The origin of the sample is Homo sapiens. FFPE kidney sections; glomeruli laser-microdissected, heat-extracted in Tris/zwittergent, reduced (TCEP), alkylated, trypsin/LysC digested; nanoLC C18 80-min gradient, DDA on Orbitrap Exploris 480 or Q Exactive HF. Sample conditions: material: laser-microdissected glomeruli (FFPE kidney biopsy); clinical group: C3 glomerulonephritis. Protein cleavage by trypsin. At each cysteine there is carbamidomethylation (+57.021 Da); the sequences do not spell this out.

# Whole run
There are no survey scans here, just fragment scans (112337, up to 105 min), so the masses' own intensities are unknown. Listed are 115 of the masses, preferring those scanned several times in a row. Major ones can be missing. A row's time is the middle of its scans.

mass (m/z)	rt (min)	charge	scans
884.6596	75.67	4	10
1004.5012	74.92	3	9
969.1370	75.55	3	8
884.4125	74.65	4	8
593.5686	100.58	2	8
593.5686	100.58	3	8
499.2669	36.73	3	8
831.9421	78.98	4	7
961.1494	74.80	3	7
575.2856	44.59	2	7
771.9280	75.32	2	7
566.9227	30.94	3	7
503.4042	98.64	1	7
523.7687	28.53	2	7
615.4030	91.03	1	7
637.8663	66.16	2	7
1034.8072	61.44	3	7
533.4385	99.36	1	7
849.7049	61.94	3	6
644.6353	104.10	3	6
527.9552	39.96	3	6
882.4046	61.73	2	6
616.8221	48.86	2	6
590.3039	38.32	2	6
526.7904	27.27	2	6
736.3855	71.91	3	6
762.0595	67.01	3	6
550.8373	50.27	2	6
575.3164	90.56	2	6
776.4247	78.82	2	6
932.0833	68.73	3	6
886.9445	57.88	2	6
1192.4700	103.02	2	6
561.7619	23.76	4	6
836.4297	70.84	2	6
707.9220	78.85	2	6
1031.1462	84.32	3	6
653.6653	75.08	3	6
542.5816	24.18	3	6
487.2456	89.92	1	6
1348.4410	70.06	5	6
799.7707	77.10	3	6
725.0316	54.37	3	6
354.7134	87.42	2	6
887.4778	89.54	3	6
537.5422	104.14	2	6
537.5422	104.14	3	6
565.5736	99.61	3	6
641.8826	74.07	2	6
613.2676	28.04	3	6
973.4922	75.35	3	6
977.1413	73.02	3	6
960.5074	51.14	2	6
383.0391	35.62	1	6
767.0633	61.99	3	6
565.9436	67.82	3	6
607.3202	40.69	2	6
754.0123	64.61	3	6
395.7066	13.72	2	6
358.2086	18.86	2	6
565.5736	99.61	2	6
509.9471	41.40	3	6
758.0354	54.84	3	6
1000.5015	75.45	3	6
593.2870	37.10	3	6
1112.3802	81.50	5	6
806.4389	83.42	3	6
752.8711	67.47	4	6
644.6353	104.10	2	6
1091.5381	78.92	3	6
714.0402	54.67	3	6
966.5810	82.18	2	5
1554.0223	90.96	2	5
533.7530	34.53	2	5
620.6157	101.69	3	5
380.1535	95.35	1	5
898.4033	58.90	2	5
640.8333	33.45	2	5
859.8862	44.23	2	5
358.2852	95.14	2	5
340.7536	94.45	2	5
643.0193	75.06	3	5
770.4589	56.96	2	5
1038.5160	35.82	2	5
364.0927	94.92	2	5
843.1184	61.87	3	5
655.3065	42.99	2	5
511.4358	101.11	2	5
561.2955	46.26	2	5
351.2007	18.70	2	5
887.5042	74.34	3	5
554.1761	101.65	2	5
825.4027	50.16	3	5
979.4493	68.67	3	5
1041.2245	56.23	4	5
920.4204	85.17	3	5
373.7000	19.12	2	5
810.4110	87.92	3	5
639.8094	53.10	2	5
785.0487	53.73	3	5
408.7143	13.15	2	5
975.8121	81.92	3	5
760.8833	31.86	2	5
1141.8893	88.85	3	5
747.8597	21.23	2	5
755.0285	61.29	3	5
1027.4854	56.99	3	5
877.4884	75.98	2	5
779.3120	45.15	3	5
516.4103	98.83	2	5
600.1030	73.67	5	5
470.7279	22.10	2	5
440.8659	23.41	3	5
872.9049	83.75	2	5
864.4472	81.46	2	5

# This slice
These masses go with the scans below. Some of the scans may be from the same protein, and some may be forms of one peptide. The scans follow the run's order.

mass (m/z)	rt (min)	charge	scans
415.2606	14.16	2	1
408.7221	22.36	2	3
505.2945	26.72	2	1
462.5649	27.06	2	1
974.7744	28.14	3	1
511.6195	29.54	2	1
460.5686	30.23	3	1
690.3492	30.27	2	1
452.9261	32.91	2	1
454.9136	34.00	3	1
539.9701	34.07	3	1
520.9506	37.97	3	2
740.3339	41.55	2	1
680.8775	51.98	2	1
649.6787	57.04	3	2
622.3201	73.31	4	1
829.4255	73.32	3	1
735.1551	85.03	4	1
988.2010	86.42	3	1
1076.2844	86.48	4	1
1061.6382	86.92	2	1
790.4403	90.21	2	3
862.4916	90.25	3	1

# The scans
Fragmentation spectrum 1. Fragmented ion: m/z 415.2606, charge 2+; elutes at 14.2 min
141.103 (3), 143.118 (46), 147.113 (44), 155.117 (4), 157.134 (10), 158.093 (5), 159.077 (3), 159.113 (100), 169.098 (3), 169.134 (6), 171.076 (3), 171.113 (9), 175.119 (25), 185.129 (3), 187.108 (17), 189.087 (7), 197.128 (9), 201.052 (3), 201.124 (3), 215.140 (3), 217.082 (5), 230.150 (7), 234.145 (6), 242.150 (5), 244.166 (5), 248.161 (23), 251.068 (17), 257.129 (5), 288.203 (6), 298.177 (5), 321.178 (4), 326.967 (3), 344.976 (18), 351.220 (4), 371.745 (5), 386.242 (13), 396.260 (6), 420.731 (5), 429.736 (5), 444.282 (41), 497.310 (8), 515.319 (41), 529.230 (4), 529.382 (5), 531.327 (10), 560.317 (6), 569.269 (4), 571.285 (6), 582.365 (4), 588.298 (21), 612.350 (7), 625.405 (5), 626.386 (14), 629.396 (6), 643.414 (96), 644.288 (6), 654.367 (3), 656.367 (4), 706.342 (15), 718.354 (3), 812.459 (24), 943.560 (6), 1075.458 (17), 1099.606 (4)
Fragment annotation:
  147.11 y1
  248.16 y2
  444.28 y4
  515.32 y5
  643.41 y6
  371.75 y7^2+
  187.11 b2
  386.24 b4
  242.15 b5^2+
  582.37 b6
  230.15 y2-18
  497.31 y5-18
  625.41 y6-18
  626.39 y6-17
  169.10 b2-18
  298.18 b3-17
  159.11 a2
  169.13 int. PV-28
  197.13 int. PV
  201.12 int. VT
  396.26 int. VKAP
Putative peptide: SVKAPVTK
Assignment confidence: near certain
Source protein: PDZ and LIM domain protein 1 (PDLIM1, O00151)

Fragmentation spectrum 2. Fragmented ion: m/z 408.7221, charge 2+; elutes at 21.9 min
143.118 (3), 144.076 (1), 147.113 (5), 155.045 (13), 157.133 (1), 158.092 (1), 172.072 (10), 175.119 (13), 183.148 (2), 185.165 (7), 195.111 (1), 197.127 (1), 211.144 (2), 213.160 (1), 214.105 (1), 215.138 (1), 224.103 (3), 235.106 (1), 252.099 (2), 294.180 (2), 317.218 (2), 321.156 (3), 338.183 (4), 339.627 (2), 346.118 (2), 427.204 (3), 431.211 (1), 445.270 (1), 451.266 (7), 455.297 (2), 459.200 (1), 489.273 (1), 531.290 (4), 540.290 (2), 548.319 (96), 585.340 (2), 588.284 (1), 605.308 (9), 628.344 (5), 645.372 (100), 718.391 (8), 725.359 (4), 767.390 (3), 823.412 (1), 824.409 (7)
Fragment annotation:
  175.12 y1
  338.18 y2
  451.27 y3
  548.32 y4
  645.37 y5
  172.07 b2
  158.09 y1-17
  321.16 y2-17
  531.29 y4-17
  628.34 y5-17
  155.05 b2-17
  252.10 b3-17
  144.08 a2
  183.15 int. PI-28
  195.11 int. PP
  211.14 int. PI
Putative peptide: GNPPIYR
Assignment confidence: near certain
Source protein: Complement C5 (C5, P01031)

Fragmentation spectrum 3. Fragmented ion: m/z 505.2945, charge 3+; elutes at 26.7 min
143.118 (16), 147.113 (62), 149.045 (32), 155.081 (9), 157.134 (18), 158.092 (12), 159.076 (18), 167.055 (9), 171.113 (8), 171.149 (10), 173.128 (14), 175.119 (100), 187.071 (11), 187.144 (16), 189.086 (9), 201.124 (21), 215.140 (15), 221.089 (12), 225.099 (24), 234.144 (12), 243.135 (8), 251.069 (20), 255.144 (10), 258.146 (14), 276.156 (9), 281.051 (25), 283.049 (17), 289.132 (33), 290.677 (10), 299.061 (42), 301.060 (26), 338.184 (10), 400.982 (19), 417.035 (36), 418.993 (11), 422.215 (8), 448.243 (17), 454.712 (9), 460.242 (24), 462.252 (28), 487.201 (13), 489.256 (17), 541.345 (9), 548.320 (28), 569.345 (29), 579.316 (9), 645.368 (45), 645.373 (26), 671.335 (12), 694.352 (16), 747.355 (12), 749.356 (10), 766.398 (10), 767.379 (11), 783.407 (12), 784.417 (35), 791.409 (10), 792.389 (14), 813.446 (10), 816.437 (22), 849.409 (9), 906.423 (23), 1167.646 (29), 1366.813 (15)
Fragment annotation:
  175.12 y1
  338.18 y2
  548.32 y4
  645.37 y5
  816.44 y7
  569.35 b5
  158.09 y1-17
  541.35 a5
Putative peptide: REALVKGNPPIYR at M+1
Assignment confidence: near certain
Source protein: Complement C5 (C5, P01031)

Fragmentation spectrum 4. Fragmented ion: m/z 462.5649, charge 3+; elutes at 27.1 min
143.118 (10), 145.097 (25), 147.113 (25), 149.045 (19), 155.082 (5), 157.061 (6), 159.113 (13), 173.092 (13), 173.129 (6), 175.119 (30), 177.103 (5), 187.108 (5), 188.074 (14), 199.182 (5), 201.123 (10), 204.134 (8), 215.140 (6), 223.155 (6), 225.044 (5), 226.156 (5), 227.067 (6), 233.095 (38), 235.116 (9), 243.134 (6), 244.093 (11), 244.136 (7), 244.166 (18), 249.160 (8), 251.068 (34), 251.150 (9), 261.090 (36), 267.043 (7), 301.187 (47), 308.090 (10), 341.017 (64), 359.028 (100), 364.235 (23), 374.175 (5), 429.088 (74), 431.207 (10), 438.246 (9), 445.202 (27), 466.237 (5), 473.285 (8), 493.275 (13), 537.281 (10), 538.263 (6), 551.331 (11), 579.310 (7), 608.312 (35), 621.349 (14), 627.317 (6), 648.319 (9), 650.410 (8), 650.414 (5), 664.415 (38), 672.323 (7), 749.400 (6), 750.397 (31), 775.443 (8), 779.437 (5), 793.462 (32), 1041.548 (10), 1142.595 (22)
Fragment annotation:
  147.11 y1
  244.17 y2
  650.41 y5
  1041.55 y8
  1142.60 y9
  244.09 b2
  226.16 y2-18
  627.32 y10-17^2+
  227.07 b2-17
Putative peptide: DQTDFEHRIPK
Assignment confidence: likely
Source protein: ATP-dependent 6-phosphofructokinase, muscle type (PFKM, P08237), if the peptide is right
Probable second peptide in the scan: MEILHPGK [z=2] - y2 204.13, b2 261.09, y3 301.19, b3 374.18, y4 438.25, y5 551.33, y6 664.42, y7 793.46

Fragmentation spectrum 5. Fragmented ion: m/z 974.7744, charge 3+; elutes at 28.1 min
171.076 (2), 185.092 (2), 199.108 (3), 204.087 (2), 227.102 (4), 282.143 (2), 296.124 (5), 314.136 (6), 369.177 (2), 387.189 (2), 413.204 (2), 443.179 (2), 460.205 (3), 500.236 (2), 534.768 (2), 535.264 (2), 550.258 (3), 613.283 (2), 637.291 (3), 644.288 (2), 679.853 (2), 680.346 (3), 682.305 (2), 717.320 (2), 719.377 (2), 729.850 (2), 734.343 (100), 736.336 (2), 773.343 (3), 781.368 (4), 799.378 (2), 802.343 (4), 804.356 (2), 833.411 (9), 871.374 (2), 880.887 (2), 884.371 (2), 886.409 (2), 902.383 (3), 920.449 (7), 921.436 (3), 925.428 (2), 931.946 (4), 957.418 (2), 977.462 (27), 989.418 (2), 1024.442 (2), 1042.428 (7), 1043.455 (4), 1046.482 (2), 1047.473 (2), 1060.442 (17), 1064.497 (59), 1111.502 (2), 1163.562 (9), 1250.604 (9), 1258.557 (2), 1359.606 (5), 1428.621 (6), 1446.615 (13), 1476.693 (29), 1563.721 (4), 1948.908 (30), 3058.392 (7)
Fragment annotation:
  550.26 y6
  637.29 y7
  734.34 y8
  833.41 y9
  920.45 y10
  977.46 y11
  1064.50 y12
  1163.56 y13
  1250.60 y14
  1476.69 y16
  1563.72 y17
  931.95 y20^2+
  460.21 b4
  644.29 b6
  773.34 b7
  902.38 b8
  989.42 b9
  1060.44 b10
  1258.56 b12
  1359.61 b13
  1446.62 b14
  717.32 y8-17
  1046.48 y12-18
  1047.47 y12-17
  729.85 y16-18^2+
  443.18 b4-17
  314.14 b6-17^2+
  884.37 b8-18
  1042.43 b10-18
  1428.62 b14-18
  871.37 b17-18^2+
  185.09 int. SP
  199.11 int. PT
  227.10 int. PE
  387.19 int. PTTS
  413.20 int. PESV
  500.24 int. PESVS
  613.28 int. PTTSPE
Putative peptide: EDKSPSEESAPTTSPESVSGSVPSSGSSGR
Assignment confidence: near certain
Source protein: UV excision repair protein RAD23 homolog A (RAD23A, P54725)

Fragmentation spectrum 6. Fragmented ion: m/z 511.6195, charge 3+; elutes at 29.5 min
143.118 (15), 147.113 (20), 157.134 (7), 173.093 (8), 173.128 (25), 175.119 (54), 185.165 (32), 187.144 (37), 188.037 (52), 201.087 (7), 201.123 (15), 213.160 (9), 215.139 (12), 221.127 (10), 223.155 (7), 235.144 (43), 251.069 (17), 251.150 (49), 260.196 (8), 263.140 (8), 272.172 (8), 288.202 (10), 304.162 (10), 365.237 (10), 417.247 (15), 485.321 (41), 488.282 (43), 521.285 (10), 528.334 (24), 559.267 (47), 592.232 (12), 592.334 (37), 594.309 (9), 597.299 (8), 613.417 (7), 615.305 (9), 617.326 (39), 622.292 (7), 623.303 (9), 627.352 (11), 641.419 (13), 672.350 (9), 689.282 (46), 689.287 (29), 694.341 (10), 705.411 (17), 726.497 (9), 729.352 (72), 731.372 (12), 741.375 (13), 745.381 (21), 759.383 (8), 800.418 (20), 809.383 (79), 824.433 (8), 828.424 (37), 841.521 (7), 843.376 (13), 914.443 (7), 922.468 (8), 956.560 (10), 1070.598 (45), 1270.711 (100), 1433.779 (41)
Fragment annotation:
  175.12 y1
  485.32 y4
  613.42 y5
  726.50 y6
  841.52 y7
  956.56 y8
  1070.60 y9
  1270.71 y11
  1433.78 y12
  263.14 b2
  627.35 y11-17^2+
  235.14 a2
Putative peptide: VYSLNDDLKPAK[Methyl]R
Assignment confidence: very likely
Source protein: Complement C5 (C5, P01031)

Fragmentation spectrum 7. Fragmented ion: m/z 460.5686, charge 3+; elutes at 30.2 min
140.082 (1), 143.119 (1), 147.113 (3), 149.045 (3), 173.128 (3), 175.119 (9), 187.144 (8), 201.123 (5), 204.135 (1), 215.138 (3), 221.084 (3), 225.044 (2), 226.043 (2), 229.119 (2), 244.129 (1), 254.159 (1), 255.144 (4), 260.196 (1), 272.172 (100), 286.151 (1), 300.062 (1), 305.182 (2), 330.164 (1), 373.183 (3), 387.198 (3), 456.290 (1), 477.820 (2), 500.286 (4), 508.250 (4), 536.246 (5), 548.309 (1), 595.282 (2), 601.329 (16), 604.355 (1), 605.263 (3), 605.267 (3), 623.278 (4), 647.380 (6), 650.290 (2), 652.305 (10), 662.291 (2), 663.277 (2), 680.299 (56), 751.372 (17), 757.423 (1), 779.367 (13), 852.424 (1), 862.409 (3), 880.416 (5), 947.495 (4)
Fragment annotation:
  175.12 y1
  272.17 y2
  387.20 y3
  500.29 y4
  601.33 y5
  757.42 y7
  286.15 b2
  373.18 b3
  536.25 b4
  623.28 b5
  680.30 b6
  779.37 b7
  880.42 b8
  254.16 y2-18
  255.14 y2-17
  605.27 b5-18
  662.29 b6-18
  663.28 b6-17
  862.41 b8-18
  508.25 a4
  595.28 a5
  652.31 a6
  751.37 a7
  852.42 a8
  173.13 int. VT-28
  187.14 int. TL-28
  201.12 int. VT
  215.14 int. TL
  229.12 int. LD
  244.13 int. SGV
  330.16 int. TLD
Putative peptide: RESYSGVTLDPR
Assignment confidence: near certain
Source protein: Complement C5 (C5, P01031)

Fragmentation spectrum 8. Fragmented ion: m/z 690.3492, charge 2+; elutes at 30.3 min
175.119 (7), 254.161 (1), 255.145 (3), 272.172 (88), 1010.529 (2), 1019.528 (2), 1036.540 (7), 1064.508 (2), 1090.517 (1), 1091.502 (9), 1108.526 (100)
Fragment annotation:
  175.12 y1
  272.17 y2
  1108.53 b10
  254.16 y2-18
  255.15 y2-17
  1090.52 b10-18
  1091.50 b10-17
Putative peptide: RESYSGVTLDPR
Assignment confidence: toss-up
Source protein: Complement C5 (C5, P01031), if the peptide is right

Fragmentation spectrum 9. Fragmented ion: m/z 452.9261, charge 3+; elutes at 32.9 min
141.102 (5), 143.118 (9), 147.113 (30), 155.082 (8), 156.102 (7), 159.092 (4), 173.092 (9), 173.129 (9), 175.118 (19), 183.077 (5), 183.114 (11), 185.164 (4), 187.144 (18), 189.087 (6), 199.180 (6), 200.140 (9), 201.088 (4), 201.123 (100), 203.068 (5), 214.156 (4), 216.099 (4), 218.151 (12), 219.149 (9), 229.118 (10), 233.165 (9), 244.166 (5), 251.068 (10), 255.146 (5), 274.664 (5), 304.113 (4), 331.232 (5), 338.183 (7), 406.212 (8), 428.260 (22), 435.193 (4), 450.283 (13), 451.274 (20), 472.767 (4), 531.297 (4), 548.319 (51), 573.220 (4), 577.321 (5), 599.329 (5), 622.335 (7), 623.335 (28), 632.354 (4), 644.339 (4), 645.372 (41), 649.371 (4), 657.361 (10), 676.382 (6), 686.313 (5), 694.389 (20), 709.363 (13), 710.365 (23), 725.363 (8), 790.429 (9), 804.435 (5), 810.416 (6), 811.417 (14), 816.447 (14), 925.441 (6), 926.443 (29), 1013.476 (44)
Compared with scan 2, the neutral mass is about 540.33 Da heavier. Shared peaks include that scan's y1, y2, y3, y4 and y5.
Fragment annotation:
  175.12 y1
  338.18 y2
  451.27 y3
  548.32 y4
  274.66 y4^2+
  645.37 y5
  816.45 y7
  472.77 y8^2+
  201.09 b2
  531.30 y4-17
  183.08 b2-18
  694.39 b7-18
  173.09 a2
Putative peptide: EALVKGNPPIYR
Assignment confidence: near certain
Source protein: Complement C5 (C5, P01031)
Probable second peptide in the scan: DIISDTSGDFRK [z=3] - y1 147.11, b2 229.12, y3 450.28, y5 622.34, y6 709.36, y7 810.42, y8 925.44

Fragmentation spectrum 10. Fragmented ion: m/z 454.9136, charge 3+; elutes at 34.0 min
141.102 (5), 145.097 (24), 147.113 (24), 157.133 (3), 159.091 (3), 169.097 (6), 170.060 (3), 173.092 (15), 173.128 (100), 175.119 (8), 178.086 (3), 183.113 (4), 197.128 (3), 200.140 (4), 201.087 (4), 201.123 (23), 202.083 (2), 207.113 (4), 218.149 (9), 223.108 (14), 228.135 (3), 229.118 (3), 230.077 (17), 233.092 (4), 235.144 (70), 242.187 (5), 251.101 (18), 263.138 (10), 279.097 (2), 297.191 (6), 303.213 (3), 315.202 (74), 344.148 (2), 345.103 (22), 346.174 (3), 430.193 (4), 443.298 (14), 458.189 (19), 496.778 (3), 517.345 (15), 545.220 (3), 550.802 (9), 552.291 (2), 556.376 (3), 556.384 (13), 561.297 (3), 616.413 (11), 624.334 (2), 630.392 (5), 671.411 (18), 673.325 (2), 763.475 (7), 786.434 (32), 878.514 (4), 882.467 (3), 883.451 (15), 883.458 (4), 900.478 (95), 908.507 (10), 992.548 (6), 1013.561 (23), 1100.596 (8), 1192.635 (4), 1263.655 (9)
Against scan 6, this peptide measures about 170.12 Da lighter. Recurring here: that scan's b2. Moved by the same mass: that scan's y4 to 315.20 (y3 here), y5 to 443.30 (y4 here), y6 to 556.38 (y5 here), y7 to 671.41 (y6 here), y8 to 786.43 (y7 here).
Fragment annotation:
  147.11 y1
  218.15 y2
  315.20 y3
  443.30 y4
  556.38 y5
  671.41 y6
  786.43 y7
  900.48 y8
  1013.56 y9
  1100.60 y10
  550.80 y10^2+
  1263.66 y11
  263.14 b2
  200.14 y2-18
  201.12 y2-17
  297.19 y3-18
  882.47 y8-18
  883.45 y8-17
  235.14 a2
  141.10 int. PA-28
  169.10 int. PA
  202.08 int. ND-28
  223.11 int. YS-28
  228.14 int. LN
  229.12 int. DL
  230.08 int. ND
  233.09 int. YS-18
  242.19 int. LK
  251.10 int. YS
  345.10 int. NDD
  430.19 int. SLND
  458.19 int. LNDD
Putative peptide: VYSLNDDLKPAK
Assignment confidence: near certain
Source protein: Complement C5 (C5, P01031)

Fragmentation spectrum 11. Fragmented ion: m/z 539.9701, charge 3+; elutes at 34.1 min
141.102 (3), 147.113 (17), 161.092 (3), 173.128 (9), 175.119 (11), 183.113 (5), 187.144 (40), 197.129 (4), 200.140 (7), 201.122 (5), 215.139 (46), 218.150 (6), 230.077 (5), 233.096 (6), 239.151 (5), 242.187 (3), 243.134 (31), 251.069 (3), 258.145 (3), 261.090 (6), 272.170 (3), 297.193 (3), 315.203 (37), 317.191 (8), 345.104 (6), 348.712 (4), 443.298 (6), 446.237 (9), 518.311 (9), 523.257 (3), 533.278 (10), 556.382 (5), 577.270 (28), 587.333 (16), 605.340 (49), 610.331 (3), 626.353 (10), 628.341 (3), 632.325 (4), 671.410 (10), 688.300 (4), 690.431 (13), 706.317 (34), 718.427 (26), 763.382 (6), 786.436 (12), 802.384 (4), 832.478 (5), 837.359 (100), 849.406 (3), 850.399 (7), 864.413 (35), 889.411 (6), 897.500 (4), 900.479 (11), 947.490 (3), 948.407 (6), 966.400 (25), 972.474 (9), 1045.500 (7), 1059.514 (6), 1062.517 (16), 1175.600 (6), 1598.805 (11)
Compared with scan 10, this peptide measures about 255.17 Da heavier. Shared peaks include that scan's y1, y2, y3, y4, y5, y6, y7 and y8. Shifted by that mass: scan 10's b2 to 518.31 (b4 here).
Fragment annotation:
  147.11 y1
  218.15 y2
  315.20 y3
  443.30 y4
  556.38 y5
  671.41 y6
  786.44 y7
  900.48 y8
  518.31 b4
  605.34 b5
  718.43 b6
  947.49 b8
  1062.52 b9
  1175.60 b10
  200.14 y2-18
  201.12 y2-17
  297.19 y3-18
  239.15 b2-17
  587.33 b5-18
  1045.50 b9-17
  523.26 b9-17^2+
  690.43 a6
  345.10 int. NDD
Putative peptide: VRVYSLNDDLKPAK
Assignment confidence: near certain
Source protein: Complement C5 (C5, P01031)
Probable second peptide in the scan: LEMEMEAAR [z=2] - y1 175.12, b2 243.13, y3 317.19, y4 446.24, y6 706.32, y7 837.36, y8 966.40

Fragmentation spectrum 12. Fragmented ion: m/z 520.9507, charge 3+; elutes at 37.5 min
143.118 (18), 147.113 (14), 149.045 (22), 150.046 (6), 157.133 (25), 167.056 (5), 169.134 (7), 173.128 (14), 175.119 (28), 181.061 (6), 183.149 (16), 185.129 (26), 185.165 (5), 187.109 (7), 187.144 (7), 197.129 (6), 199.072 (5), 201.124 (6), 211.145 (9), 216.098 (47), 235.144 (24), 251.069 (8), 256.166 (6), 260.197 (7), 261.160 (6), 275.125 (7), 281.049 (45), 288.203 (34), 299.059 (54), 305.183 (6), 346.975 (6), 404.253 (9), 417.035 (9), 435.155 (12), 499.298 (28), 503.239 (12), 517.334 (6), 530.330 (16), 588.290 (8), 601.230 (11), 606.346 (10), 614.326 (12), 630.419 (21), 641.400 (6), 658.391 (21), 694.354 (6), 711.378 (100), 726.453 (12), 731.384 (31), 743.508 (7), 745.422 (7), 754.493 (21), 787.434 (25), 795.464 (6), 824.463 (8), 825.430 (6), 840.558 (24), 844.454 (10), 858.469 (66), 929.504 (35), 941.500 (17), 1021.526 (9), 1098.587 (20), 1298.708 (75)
Fragment annotation:
  175.12 y1
  641.40 y5
  754.49 y6
  1098.59 y9
  606.35 y10^2+
  1298.71 y11
  731.38 y12^2+
  235.14 a2
  143.12 imm. K(ac)
Putative peptide: VYSLNDDLKPAK[Acetyl]R
Assignment confidence: toss-up
Other contenders: VYSLNDDLK[Acetyl]PAKR - toss-up
Source protein: Complement C5 (C5, P01031)

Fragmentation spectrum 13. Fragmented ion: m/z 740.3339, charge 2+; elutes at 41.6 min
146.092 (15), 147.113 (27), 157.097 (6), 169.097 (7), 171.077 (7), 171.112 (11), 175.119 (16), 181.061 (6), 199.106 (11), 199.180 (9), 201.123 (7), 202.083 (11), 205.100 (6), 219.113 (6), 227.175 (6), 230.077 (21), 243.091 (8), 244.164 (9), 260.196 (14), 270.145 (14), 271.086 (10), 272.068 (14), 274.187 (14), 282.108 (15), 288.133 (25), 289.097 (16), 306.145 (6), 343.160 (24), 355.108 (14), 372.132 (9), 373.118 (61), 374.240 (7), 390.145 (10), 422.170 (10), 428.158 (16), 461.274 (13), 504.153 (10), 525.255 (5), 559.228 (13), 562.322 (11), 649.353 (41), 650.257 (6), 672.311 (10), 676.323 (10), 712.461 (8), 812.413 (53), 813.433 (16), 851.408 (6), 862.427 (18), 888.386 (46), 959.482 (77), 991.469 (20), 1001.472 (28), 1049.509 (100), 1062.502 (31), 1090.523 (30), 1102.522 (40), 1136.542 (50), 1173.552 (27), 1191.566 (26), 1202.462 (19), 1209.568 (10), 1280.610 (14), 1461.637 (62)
Fragment annotation:
  147.11 y1
  260.20 y2
  374.24 y3
  461.27 y4
  562.32 y5
  649.35 y6
  812.41 y7
  959.48 y8
  1090.52 y9
  1191.57 y10
  289.10 b2
  390.15 b3
  1173.55 y10-18
  271.09 b2-18
  272.07 b2-17
  372.13 b3-18
  373.12 b3-17
  504.15 b4-17
  1202.46 b10-18
Putative peptide: QCTMFYSTSNIK
Assignment confidence: near certain
Source protein: Complement C5 (C5, P01031)
Probable second peptide in the scan: TPAFAESVTEGDVR [z=2] - y1 175.12, b2 199.11, b3 270.15, y2 274.19, y6 676.32, y8 862.43, y9 991.47, y10 1062.50, y11 1209.57, y12 1280.61

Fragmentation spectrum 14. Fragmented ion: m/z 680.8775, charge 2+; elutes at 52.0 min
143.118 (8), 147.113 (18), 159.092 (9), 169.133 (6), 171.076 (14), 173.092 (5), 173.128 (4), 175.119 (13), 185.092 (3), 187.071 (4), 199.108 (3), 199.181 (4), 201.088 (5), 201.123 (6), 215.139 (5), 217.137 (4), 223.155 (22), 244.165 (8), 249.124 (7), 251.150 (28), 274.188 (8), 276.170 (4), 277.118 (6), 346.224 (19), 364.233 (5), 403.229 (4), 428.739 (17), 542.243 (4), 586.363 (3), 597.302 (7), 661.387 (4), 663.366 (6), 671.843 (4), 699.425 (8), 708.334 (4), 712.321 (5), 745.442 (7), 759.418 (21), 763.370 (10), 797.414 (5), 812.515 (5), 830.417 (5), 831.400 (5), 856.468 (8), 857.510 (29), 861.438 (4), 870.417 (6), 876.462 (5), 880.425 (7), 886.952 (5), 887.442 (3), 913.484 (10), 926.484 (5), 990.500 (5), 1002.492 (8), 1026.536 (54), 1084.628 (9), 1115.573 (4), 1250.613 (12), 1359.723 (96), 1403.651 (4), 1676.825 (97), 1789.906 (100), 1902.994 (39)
Fragment annotation:
  147.11 y1
  244.17 y2
  586.36 y5
  812.52 y7
  1084.63 y10
  277.12 b2
  876.46 b8
  249.12 a2
Putative peptide: FQ[Deamidated]NSAILTIQPK
Assignment confidence: long shot
Source protein: Complement C5 (C5, P01031), if the peptide is right

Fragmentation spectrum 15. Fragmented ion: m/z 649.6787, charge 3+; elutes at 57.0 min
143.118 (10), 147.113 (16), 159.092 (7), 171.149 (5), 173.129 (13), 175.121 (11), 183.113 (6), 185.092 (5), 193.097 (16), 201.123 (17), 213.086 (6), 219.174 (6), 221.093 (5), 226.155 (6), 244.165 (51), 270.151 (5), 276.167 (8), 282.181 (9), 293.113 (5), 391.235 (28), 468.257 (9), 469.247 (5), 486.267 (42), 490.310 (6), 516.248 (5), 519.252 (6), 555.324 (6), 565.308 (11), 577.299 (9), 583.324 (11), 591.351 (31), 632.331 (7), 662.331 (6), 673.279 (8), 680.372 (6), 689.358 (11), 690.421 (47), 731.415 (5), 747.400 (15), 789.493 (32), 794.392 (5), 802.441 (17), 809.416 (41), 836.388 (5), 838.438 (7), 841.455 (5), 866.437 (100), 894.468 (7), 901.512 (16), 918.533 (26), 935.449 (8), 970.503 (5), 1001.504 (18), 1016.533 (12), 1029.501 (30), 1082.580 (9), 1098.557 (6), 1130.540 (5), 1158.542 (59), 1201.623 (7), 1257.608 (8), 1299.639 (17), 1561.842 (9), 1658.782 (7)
Fragment annotation:
  147.11 y1
  244.17 y2
  391.24 y3
  591.35 y5
  690.42 y6
  789.49 y7
  918.53 y8
  486.27 b4
  583.32 b5
  680.37 b6
  809.42 b7
  866.44 b8
  1029.50 b9
  1158.54 b10
  1257.61 b11
  226.16 y2-18
  901.51 y8-17
  468.26 b4-18
  565.31 b5-18
  555.32 a5
  838.44 a8
  1001.50 a9
  173.13 int. VT-28
  183.11 int. VT-18
  193.10 int. GY-28
  201.12 int. VT
  221.09 int. GY
  293.11 int. YE
  673.28 int. PPEGYE
Putative peptide: ERVTPPEGYEVVTVFPK
Assignment confidence: near certain
Source protein: PDZ and LIM domain protein 1 (PDLIM1, O00151)

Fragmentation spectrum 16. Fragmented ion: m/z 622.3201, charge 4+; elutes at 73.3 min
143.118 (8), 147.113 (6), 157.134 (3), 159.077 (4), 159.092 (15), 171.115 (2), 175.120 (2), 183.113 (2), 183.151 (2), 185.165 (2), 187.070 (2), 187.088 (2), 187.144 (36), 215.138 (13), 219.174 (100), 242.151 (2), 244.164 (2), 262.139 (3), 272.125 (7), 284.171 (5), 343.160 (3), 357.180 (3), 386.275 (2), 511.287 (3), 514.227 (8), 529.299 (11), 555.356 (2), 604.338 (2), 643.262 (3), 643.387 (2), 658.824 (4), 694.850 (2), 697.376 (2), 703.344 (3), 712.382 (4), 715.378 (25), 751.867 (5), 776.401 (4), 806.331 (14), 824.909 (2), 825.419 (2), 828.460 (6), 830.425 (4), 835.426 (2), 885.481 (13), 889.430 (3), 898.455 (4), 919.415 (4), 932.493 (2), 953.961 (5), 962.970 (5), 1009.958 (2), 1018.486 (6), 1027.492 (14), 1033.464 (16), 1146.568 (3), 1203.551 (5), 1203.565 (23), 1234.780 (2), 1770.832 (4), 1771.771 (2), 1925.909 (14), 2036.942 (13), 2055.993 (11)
Fragment annotation:
  147.11 y1
  262.14 y2
  514.23 y4
  643.26 y5
  806.33 y6
  919.42 y7
  1033.46 y8
  1203.57 y10
  658.82 y11^2+
  751.87 y13^2+
  529.30 b5
  715.38 b6
  828.46 b7
  885.48 b8
  511.29 b5-18
  697.38 b6-18
  242.15 int. ALG
  272.13 int. GVD
  343.16 int. GVDA
  159.09 imm. W
Putative peptide: KGTELWLGVDALGLNIYEHDDK
Assignment confidence: near certain
Source protein: Radixin (RDX, P35241)

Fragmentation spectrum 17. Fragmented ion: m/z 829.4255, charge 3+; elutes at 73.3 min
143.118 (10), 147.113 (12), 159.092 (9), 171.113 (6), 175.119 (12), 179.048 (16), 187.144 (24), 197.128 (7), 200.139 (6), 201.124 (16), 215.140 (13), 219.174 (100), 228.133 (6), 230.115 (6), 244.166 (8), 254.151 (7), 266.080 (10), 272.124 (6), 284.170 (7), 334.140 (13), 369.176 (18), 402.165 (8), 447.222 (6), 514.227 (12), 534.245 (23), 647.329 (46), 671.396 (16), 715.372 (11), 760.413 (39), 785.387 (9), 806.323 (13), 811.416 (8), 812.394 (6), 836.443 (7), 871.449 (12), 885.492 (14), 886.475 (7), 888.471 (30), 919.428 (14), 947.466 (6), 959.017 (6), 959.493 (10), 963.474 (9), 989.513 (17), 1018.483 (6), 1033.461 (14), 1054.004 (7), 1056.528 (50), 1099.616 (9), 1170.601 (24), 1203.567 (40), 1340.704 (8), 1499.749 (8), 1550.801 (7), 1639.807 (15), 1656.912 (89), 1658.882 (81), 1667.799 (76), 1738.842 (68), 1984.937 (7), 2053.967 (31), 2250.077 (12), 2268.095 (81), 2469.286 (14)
Same neutral mass as scan 16, at another charge and at about the same time. The peaks in common include that scan's b6, b8, y1, y4, y6, y7, y8 and y10.
Fragment annotation:
  147.11 y1
  514.23 y4
  806.32 y6
  919.43 y7
  1033.46 y8
  1203.57 y10
  715.37 b6
  885.49 b8
  1170.60 b11
  1340.70 b13
  1550.80 b15-17
  159.09 imm. W
Putative peptide: KGTELWLGVDALGLNIYEHDDK
Assignment confidence: very likely
Source protein: Radixin (RDX, P35241)

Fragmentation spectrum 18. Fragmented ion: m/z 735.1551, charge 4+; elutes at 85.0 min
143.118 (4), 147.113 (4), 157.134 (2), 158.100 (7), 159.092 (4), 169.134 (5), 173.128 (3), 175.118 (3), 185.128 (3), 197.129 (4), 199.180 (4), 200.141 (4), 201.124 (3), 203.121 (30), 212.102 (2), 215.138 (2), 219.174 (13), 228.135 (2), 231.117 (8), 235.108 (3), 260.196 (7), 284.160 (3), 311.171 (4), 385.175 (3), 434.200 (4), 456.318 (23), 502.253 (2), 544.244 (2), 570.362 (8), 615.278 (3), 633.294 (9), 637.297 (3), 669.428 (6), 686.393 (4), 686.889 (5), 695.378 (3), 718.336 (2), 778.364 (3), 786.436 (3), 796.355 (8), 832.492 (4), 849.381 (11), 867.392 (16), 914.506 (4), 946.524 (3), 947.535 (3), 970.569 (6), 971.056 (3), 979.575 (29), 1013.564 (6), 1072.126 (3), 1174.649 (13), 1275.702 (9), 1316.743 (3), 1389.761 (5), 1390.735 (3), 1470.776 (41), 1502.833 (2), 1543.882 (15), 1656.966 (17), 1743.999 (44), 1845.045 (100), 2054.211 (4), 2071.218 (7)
Fragment annotation:
  147.11 y1
  260.20 y2
  456.32 y4
  570.36 y5
  669.43 y6
  832.49 y7
  1174.65 y10
  1543.88 y13
  1656.97 y14
  1744.00 y15
  1845.05 y16
  979.58 y17^2+
  2071.22 y18
  231.12 b2
  633.29 b6
  796.36 b7
  867.39 b8
  914.51 y16-17^2+
  970.57 y17-18^2+
  971.06 y17-17^2+
  544.24 b5-18
  615.28 b6-18
  849.38 b8-18
  203.12 a2
  157.13 int. AL-28
  169.13 int. PV-28
  173.13 int. SL-28
  185.13 int. AL
  197.13 int. PV
  200.14 int. LN-28
  201.12 int. SL
  212.10 int. NP
  215.14 int. LT
  228.14 int. LN
  235.11 int. AY
  311.17 int. VNP
Putative peptide: MVETTAYALLTSLNLK[Methyl]DINYVNPVIK
Assignment confidence: very likely
Source protein: Complement C5 (C5, P01031)

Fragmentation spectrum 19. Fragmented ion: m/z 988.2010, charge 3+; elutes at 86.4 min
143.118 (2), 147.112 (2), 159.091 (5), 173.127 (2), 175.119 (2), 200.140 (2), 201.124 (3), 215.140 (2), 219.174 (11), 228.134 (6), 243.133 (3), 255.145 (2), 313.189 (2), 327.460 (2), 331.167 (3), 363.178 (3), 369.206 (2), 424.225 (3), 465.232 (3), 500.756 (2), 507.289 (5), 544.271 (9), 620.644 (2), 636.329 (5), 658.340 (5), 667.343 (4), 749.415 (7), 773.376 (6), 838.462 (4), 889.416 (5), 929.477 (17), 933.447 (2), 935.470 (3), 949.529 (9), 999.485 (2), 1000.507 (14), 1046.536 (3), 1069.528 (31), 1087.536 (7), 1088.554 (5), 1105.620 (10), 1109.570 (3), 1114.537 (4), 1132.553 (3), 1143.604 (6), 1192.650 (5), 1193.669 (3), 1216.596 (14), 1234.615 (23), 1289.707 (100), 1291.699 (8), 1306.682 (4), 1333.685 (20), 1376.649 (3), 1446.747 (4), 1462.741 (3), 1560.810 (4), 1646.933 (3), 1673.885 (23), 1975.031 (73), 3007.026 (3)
Fragment annotation:
  147.11 y1
  507.29 y4
  636.33 y5
  749.42 y6
  949.53 y8
  1105.62 y10
  1192.65 y11
  1289.71 y12
  658.34 b6
  773.38 b7
  929.48 b9
  465.23 b9^2+
  1000.51 b10
  500.76 b10^2+
  1087.54 b11
  544.27 b11^2+
  1234.62 b12
  1333.69 b13
  667.34 b13^2+
  1446.75 b14
  1560.81 b15
  1673.89 b16
  1069.53 b11-18
  1216.60 b12-18
  173.13 int. VT-28
  200.14 int. LN-28
  201.12 int. VT
  215.14 int. LE-28
  228.13 int. LN
  243.13 int. LE
Putative peptide: SVTRVDDGVASFVLNLPSGVTVLEFNVK
Assignment confidence: near certain
Source protein: Complement C5 (C5, P01031)

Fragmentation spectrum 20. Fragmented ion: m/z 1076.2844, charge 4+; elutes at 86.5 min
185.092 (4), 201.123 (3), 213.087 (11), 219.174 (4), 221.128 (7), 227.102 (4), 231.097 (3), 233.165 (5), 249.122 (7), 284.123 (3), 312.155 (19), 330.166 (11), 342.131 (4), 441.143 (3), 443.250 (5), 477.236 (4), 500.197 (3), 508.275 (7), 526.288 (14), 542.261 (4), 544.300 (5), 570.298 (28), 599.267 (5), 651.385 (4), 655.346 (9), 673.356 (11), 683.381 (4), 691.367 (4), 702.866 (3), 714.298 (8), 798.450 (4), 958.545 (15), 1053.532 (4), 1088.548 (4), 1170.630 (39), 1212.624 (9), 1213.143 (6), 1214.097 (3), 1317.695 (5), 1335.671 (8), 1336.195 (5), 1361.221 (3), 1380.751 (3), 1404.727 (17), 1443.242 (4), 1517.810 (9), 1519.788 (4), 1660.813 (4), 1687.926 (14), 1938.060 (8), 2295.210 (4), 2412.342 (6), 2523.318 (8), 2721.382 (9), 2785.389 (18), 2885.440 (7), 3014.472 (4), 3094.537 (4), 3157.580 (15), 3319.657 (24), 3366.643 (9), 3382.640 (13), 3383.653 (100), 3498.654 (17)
Fragment annotation:
  570.30 y5
  683.38 y6
  958.55 y8
  1170.63 y10
  1317.70 y11
  1404.73 y12
  702.87 y12^2+
  1517.81 y13
  1687.93 y15
  1938.06 y17
  2295.21 y20
  1212.62 y21^2+
  2523.32 y22
  1335.67 y23^2+
  2785.39 y24
  3157.58 y28
  3383.65 y30
  3498.65 y31
  231.10 b2
  330.17 b3
  443.25 b4
  544.30 b5
  691.37 b6
  2721.38 y24-64
  3319.66 y30-64
  3366.64 y30-17
  213.09 b2-18
  312.16 b3-18
  526.29 b5-18
  673.36 b6-18
  185.09 int. PS
  201.12 int. TV
  221.13 int. TF-28
  227.10 int. PE
  249.12 int. TF
  284.12 int. PEG
  342.13 int. DPE
  477.24 int. TFID
  500.20 int. PEGSE
  599.27 int. PEGSEV
Putative peptide: ETVLTFIDPEGSEVDM[Oxidation]VEEIDHIGIISFPDFKIPSNPR
Assignment confidence: near certain
Source protein: Complement C5 (C5, P01031)

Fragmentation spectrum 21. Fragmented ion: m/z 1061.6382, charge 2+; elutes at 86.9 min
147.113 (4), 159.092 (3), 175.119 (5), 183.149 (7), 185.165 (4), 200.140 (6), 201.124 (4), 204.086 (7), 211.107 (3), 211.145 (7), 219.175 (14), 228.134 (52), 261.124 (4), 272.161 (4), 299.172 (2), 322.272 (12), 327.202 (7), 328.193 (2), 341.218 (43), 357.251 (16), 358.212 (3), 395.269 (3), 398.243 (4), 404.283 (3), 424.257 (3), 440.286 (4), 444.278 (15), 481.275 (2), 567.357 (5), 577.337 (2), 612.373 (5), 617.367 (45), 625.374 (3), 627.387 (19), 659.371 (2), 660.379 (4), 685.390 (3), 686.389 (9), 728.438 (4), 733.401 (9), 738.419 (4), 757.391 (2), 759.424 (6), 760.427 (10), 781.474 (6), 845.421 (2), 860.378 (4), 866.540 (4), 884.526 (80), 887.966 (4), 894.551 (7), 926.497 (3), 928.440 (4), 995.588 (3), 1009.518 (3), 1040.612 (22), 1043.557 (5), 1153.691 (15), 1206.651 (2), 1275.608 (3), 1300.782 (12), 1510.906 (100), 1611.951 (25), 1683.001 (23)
Fragment annotation:
  147.11 y1
  357.25 y3
  617.37 y5
  884.53 y8
  1040.61 y9
  1153.69 y10
  1300.78 y11
  1510.91 y13
  1611.95 y14
  1683.00 y15
  228.13 b2
  341.22 b3
  440.29 b4
  612.37 b6
  211.11 b2-17
  200.14 a2
  183.15 int. PL-28
  211.15 int. PL
  261.12 int. PY
  272.16 int. VAT
  327.20 int. NLV
  358.21 int. PLF
  398.24 int. NLVA
  424.26 int. LK[Formyl]PG
  627.39 int. PLFLK[Formyl]
Putative peptide: LNLVATPLFLK[Formyl]PGIPYPIK
Assignment confidence: very likely
Source protein: Complement C5 (C5, P01031)

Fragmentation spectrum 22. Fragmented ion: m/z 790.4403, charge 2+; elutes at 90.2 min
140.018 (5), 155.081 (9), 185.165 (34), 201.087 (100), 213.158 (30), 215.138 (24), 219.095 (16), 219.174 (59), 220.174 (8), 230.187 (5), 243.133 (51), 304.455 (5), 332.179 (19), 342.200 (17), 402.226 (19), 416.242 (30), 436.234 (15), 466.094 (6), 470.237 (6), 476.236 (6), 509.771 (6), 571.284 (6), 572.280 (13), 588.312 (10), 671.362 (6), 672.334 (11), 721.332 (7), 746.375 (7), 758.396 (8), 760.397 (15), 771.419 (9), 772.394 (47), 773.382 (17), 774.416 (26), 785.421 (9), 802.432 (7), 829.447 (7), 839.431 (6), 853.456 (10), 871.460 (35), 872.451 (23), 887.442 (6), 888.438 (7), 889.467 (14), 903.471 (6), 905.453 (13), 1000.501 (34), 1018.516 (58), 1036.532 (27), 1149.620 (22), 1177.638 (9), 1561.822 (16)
Fragment annotation:
  219.10 y2
  332.18 y3
  213.16 b2
  588.31 b5
  802.43 b7
  889.47 b8
  1036.53 b9
  1149.62 b10
  201.09 y2-18
  571.28 b5-17
  672.33 b6-17
  785.42 b7-17
  871.46 b8-18
  872.45 b8-17
  1018.52 b9-18
  185.17 a2
  215.14 int. TL
  243.13 int. IE
  342.20 int. VIE
Putative peptide: VLFNNTLSFIVIEA
Assignment confidence: near certain
Source protein: Histamine N-methyltransferase (HNMT, P50135)

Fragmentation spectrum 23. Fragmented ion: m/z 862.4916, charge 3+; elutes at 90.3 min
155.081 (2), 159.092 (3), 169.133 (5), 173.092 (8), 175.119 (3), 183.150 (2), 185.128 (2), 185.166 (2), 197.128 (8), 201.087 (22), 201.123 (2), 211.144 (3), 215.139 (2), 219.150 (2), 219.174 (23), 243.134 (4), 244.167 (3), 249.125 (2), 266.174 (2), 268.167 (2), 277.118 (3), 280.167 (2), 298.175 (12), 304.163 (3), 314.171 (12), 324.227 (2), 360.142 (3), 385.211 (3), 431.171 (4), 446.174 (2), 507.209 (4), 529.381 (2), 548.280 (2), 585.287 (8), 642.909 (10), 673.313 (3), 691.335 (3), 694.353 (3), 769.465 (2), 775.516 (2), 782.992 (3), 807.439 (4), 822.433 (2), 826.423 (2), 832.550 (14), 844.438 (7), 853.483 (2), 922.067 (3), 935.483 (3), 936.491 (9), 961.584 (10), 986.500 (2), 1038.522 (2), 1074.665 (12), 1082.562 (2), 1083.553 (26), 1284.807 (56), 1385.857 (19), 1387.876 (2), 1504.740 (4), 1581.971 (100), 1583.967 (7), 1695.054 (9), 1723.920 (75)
Fragment annotation:
  529.38 y4
  775.52 y6
  832.55 y7
  961.58 y8
  1074.67 y9
  1284.81 y11
  642.91 y11^2+
  1385.86 y12
  1581.97 y14
  1695.05 y15
  201.09 b2
  314.17 b3
  385.21 b4
  782.99 y14-17^2+
  986.50 b9-18
  1083.55 b10-18
  173.09 a2
  169.13 int. PV-28
  183.15 int. LP-28
  185.13 int. LA
  197.13 int. PV
  201.12 int. VT
  211.14 int. LP
  215.14 int. EL-28
  243.13 int. EL
  249.13 int. EF-28
  277.12 int. EF
  280.17 int. PVT-18
  298.18 int. PVT
  304.16 int. GFV
  324.23 int. PIL
  360.14 int. TEE
  507.21 int. TEEF
Putative peptide: AELATEEFLPVTPILEGFVILRK
Assignment confidence: near certain
Source protein: 26S proteasome non-ATPase regulatory subunit 2 (PSMD2, Q13200)

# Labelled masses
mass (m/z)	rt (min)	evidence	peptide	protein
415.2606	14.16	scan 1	SVKAPVTK	PDLIM1
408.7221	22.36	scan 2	GNPPIYR	C5
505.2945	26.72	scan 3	REALVKGNPPIYR at M+1	C5
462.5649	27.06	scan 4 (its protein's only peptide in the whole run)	DQTDFEHRIPK (uncertain)	PFKM, if the peptide is right (rests on one peptide)
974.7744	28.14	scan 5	EDKSPSEESAPTTSPESVSGSVPSSGSSGR	RAD23A
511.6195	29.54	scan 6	VYSLNDDLKPAK[Methyl]R	C5
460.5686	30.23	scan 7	RESYSGVTLDPR	C5
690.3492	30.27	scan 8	RESYSGVTLDPR (uncertain)	C5, if the peptide is right
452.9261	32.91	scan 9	EALVKGNPPIYR	C5
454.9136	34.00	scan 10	VYSLNDDLKPAK	C5
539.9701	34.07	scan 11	VRVYSLNDDLKPAK	C5
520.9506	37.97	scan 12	VYSLNDDLKPAK[Acetyl]R (site uncertain)	C5
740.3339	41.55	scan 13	QCTMFYSTSNIK	C5
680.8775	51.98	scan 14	FQ[Deamidated]NSAILTIQPK (only a guess)	C5, if the peptide is right
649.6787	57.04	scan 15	ERVTPPEGYEVVTVFPK	PDLIM1
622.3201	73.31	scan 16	KGTELWLGVDALGLNIYEHDDK	RDX
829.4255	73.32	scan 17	KGTELWLGVDALGLNIYEHDDK	RDX
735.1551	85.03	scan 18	MVETTAYALLTSLNLK[Methyl]DINYVNPVIK	C5
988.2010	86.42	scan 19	SVTRVDDGVASFVLNLPSGVTVLEFNVK	C5
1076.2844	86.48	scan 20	ETVLTFIDPEGSEVDM[Oxidation]VEEIDHIGIISFPDFKIPSNPR	C5
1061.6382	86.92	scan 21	LNLVATPLFLK[Formyl]PGIPYPIK	C5
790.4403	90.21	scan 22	VLFNNTLSFIVIEA	HNMT
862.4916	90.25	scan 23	AELATEEFLPVTPILEGFVILRK	PSMD2

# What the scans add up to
- Scans 1 and 15: 2 peptides of PDZ and LIM domain protein 1 (PDLIM1, O00151). These scans cover residues 239-246 and 313-329 of its 329 residues.
- Scans 2, 3, 6, 7, 9, 10, 11, 12, 13, 18, 19, 20 and 21: 12 peptides of Complement C5 (C5, P01031). These scans cover residues 143-195, 354-372, 409-436, 936-947, 1214-1226, 1247-1272 and 1504-1515 of its 1676 residues. Scans 8 and 14 may belong here too.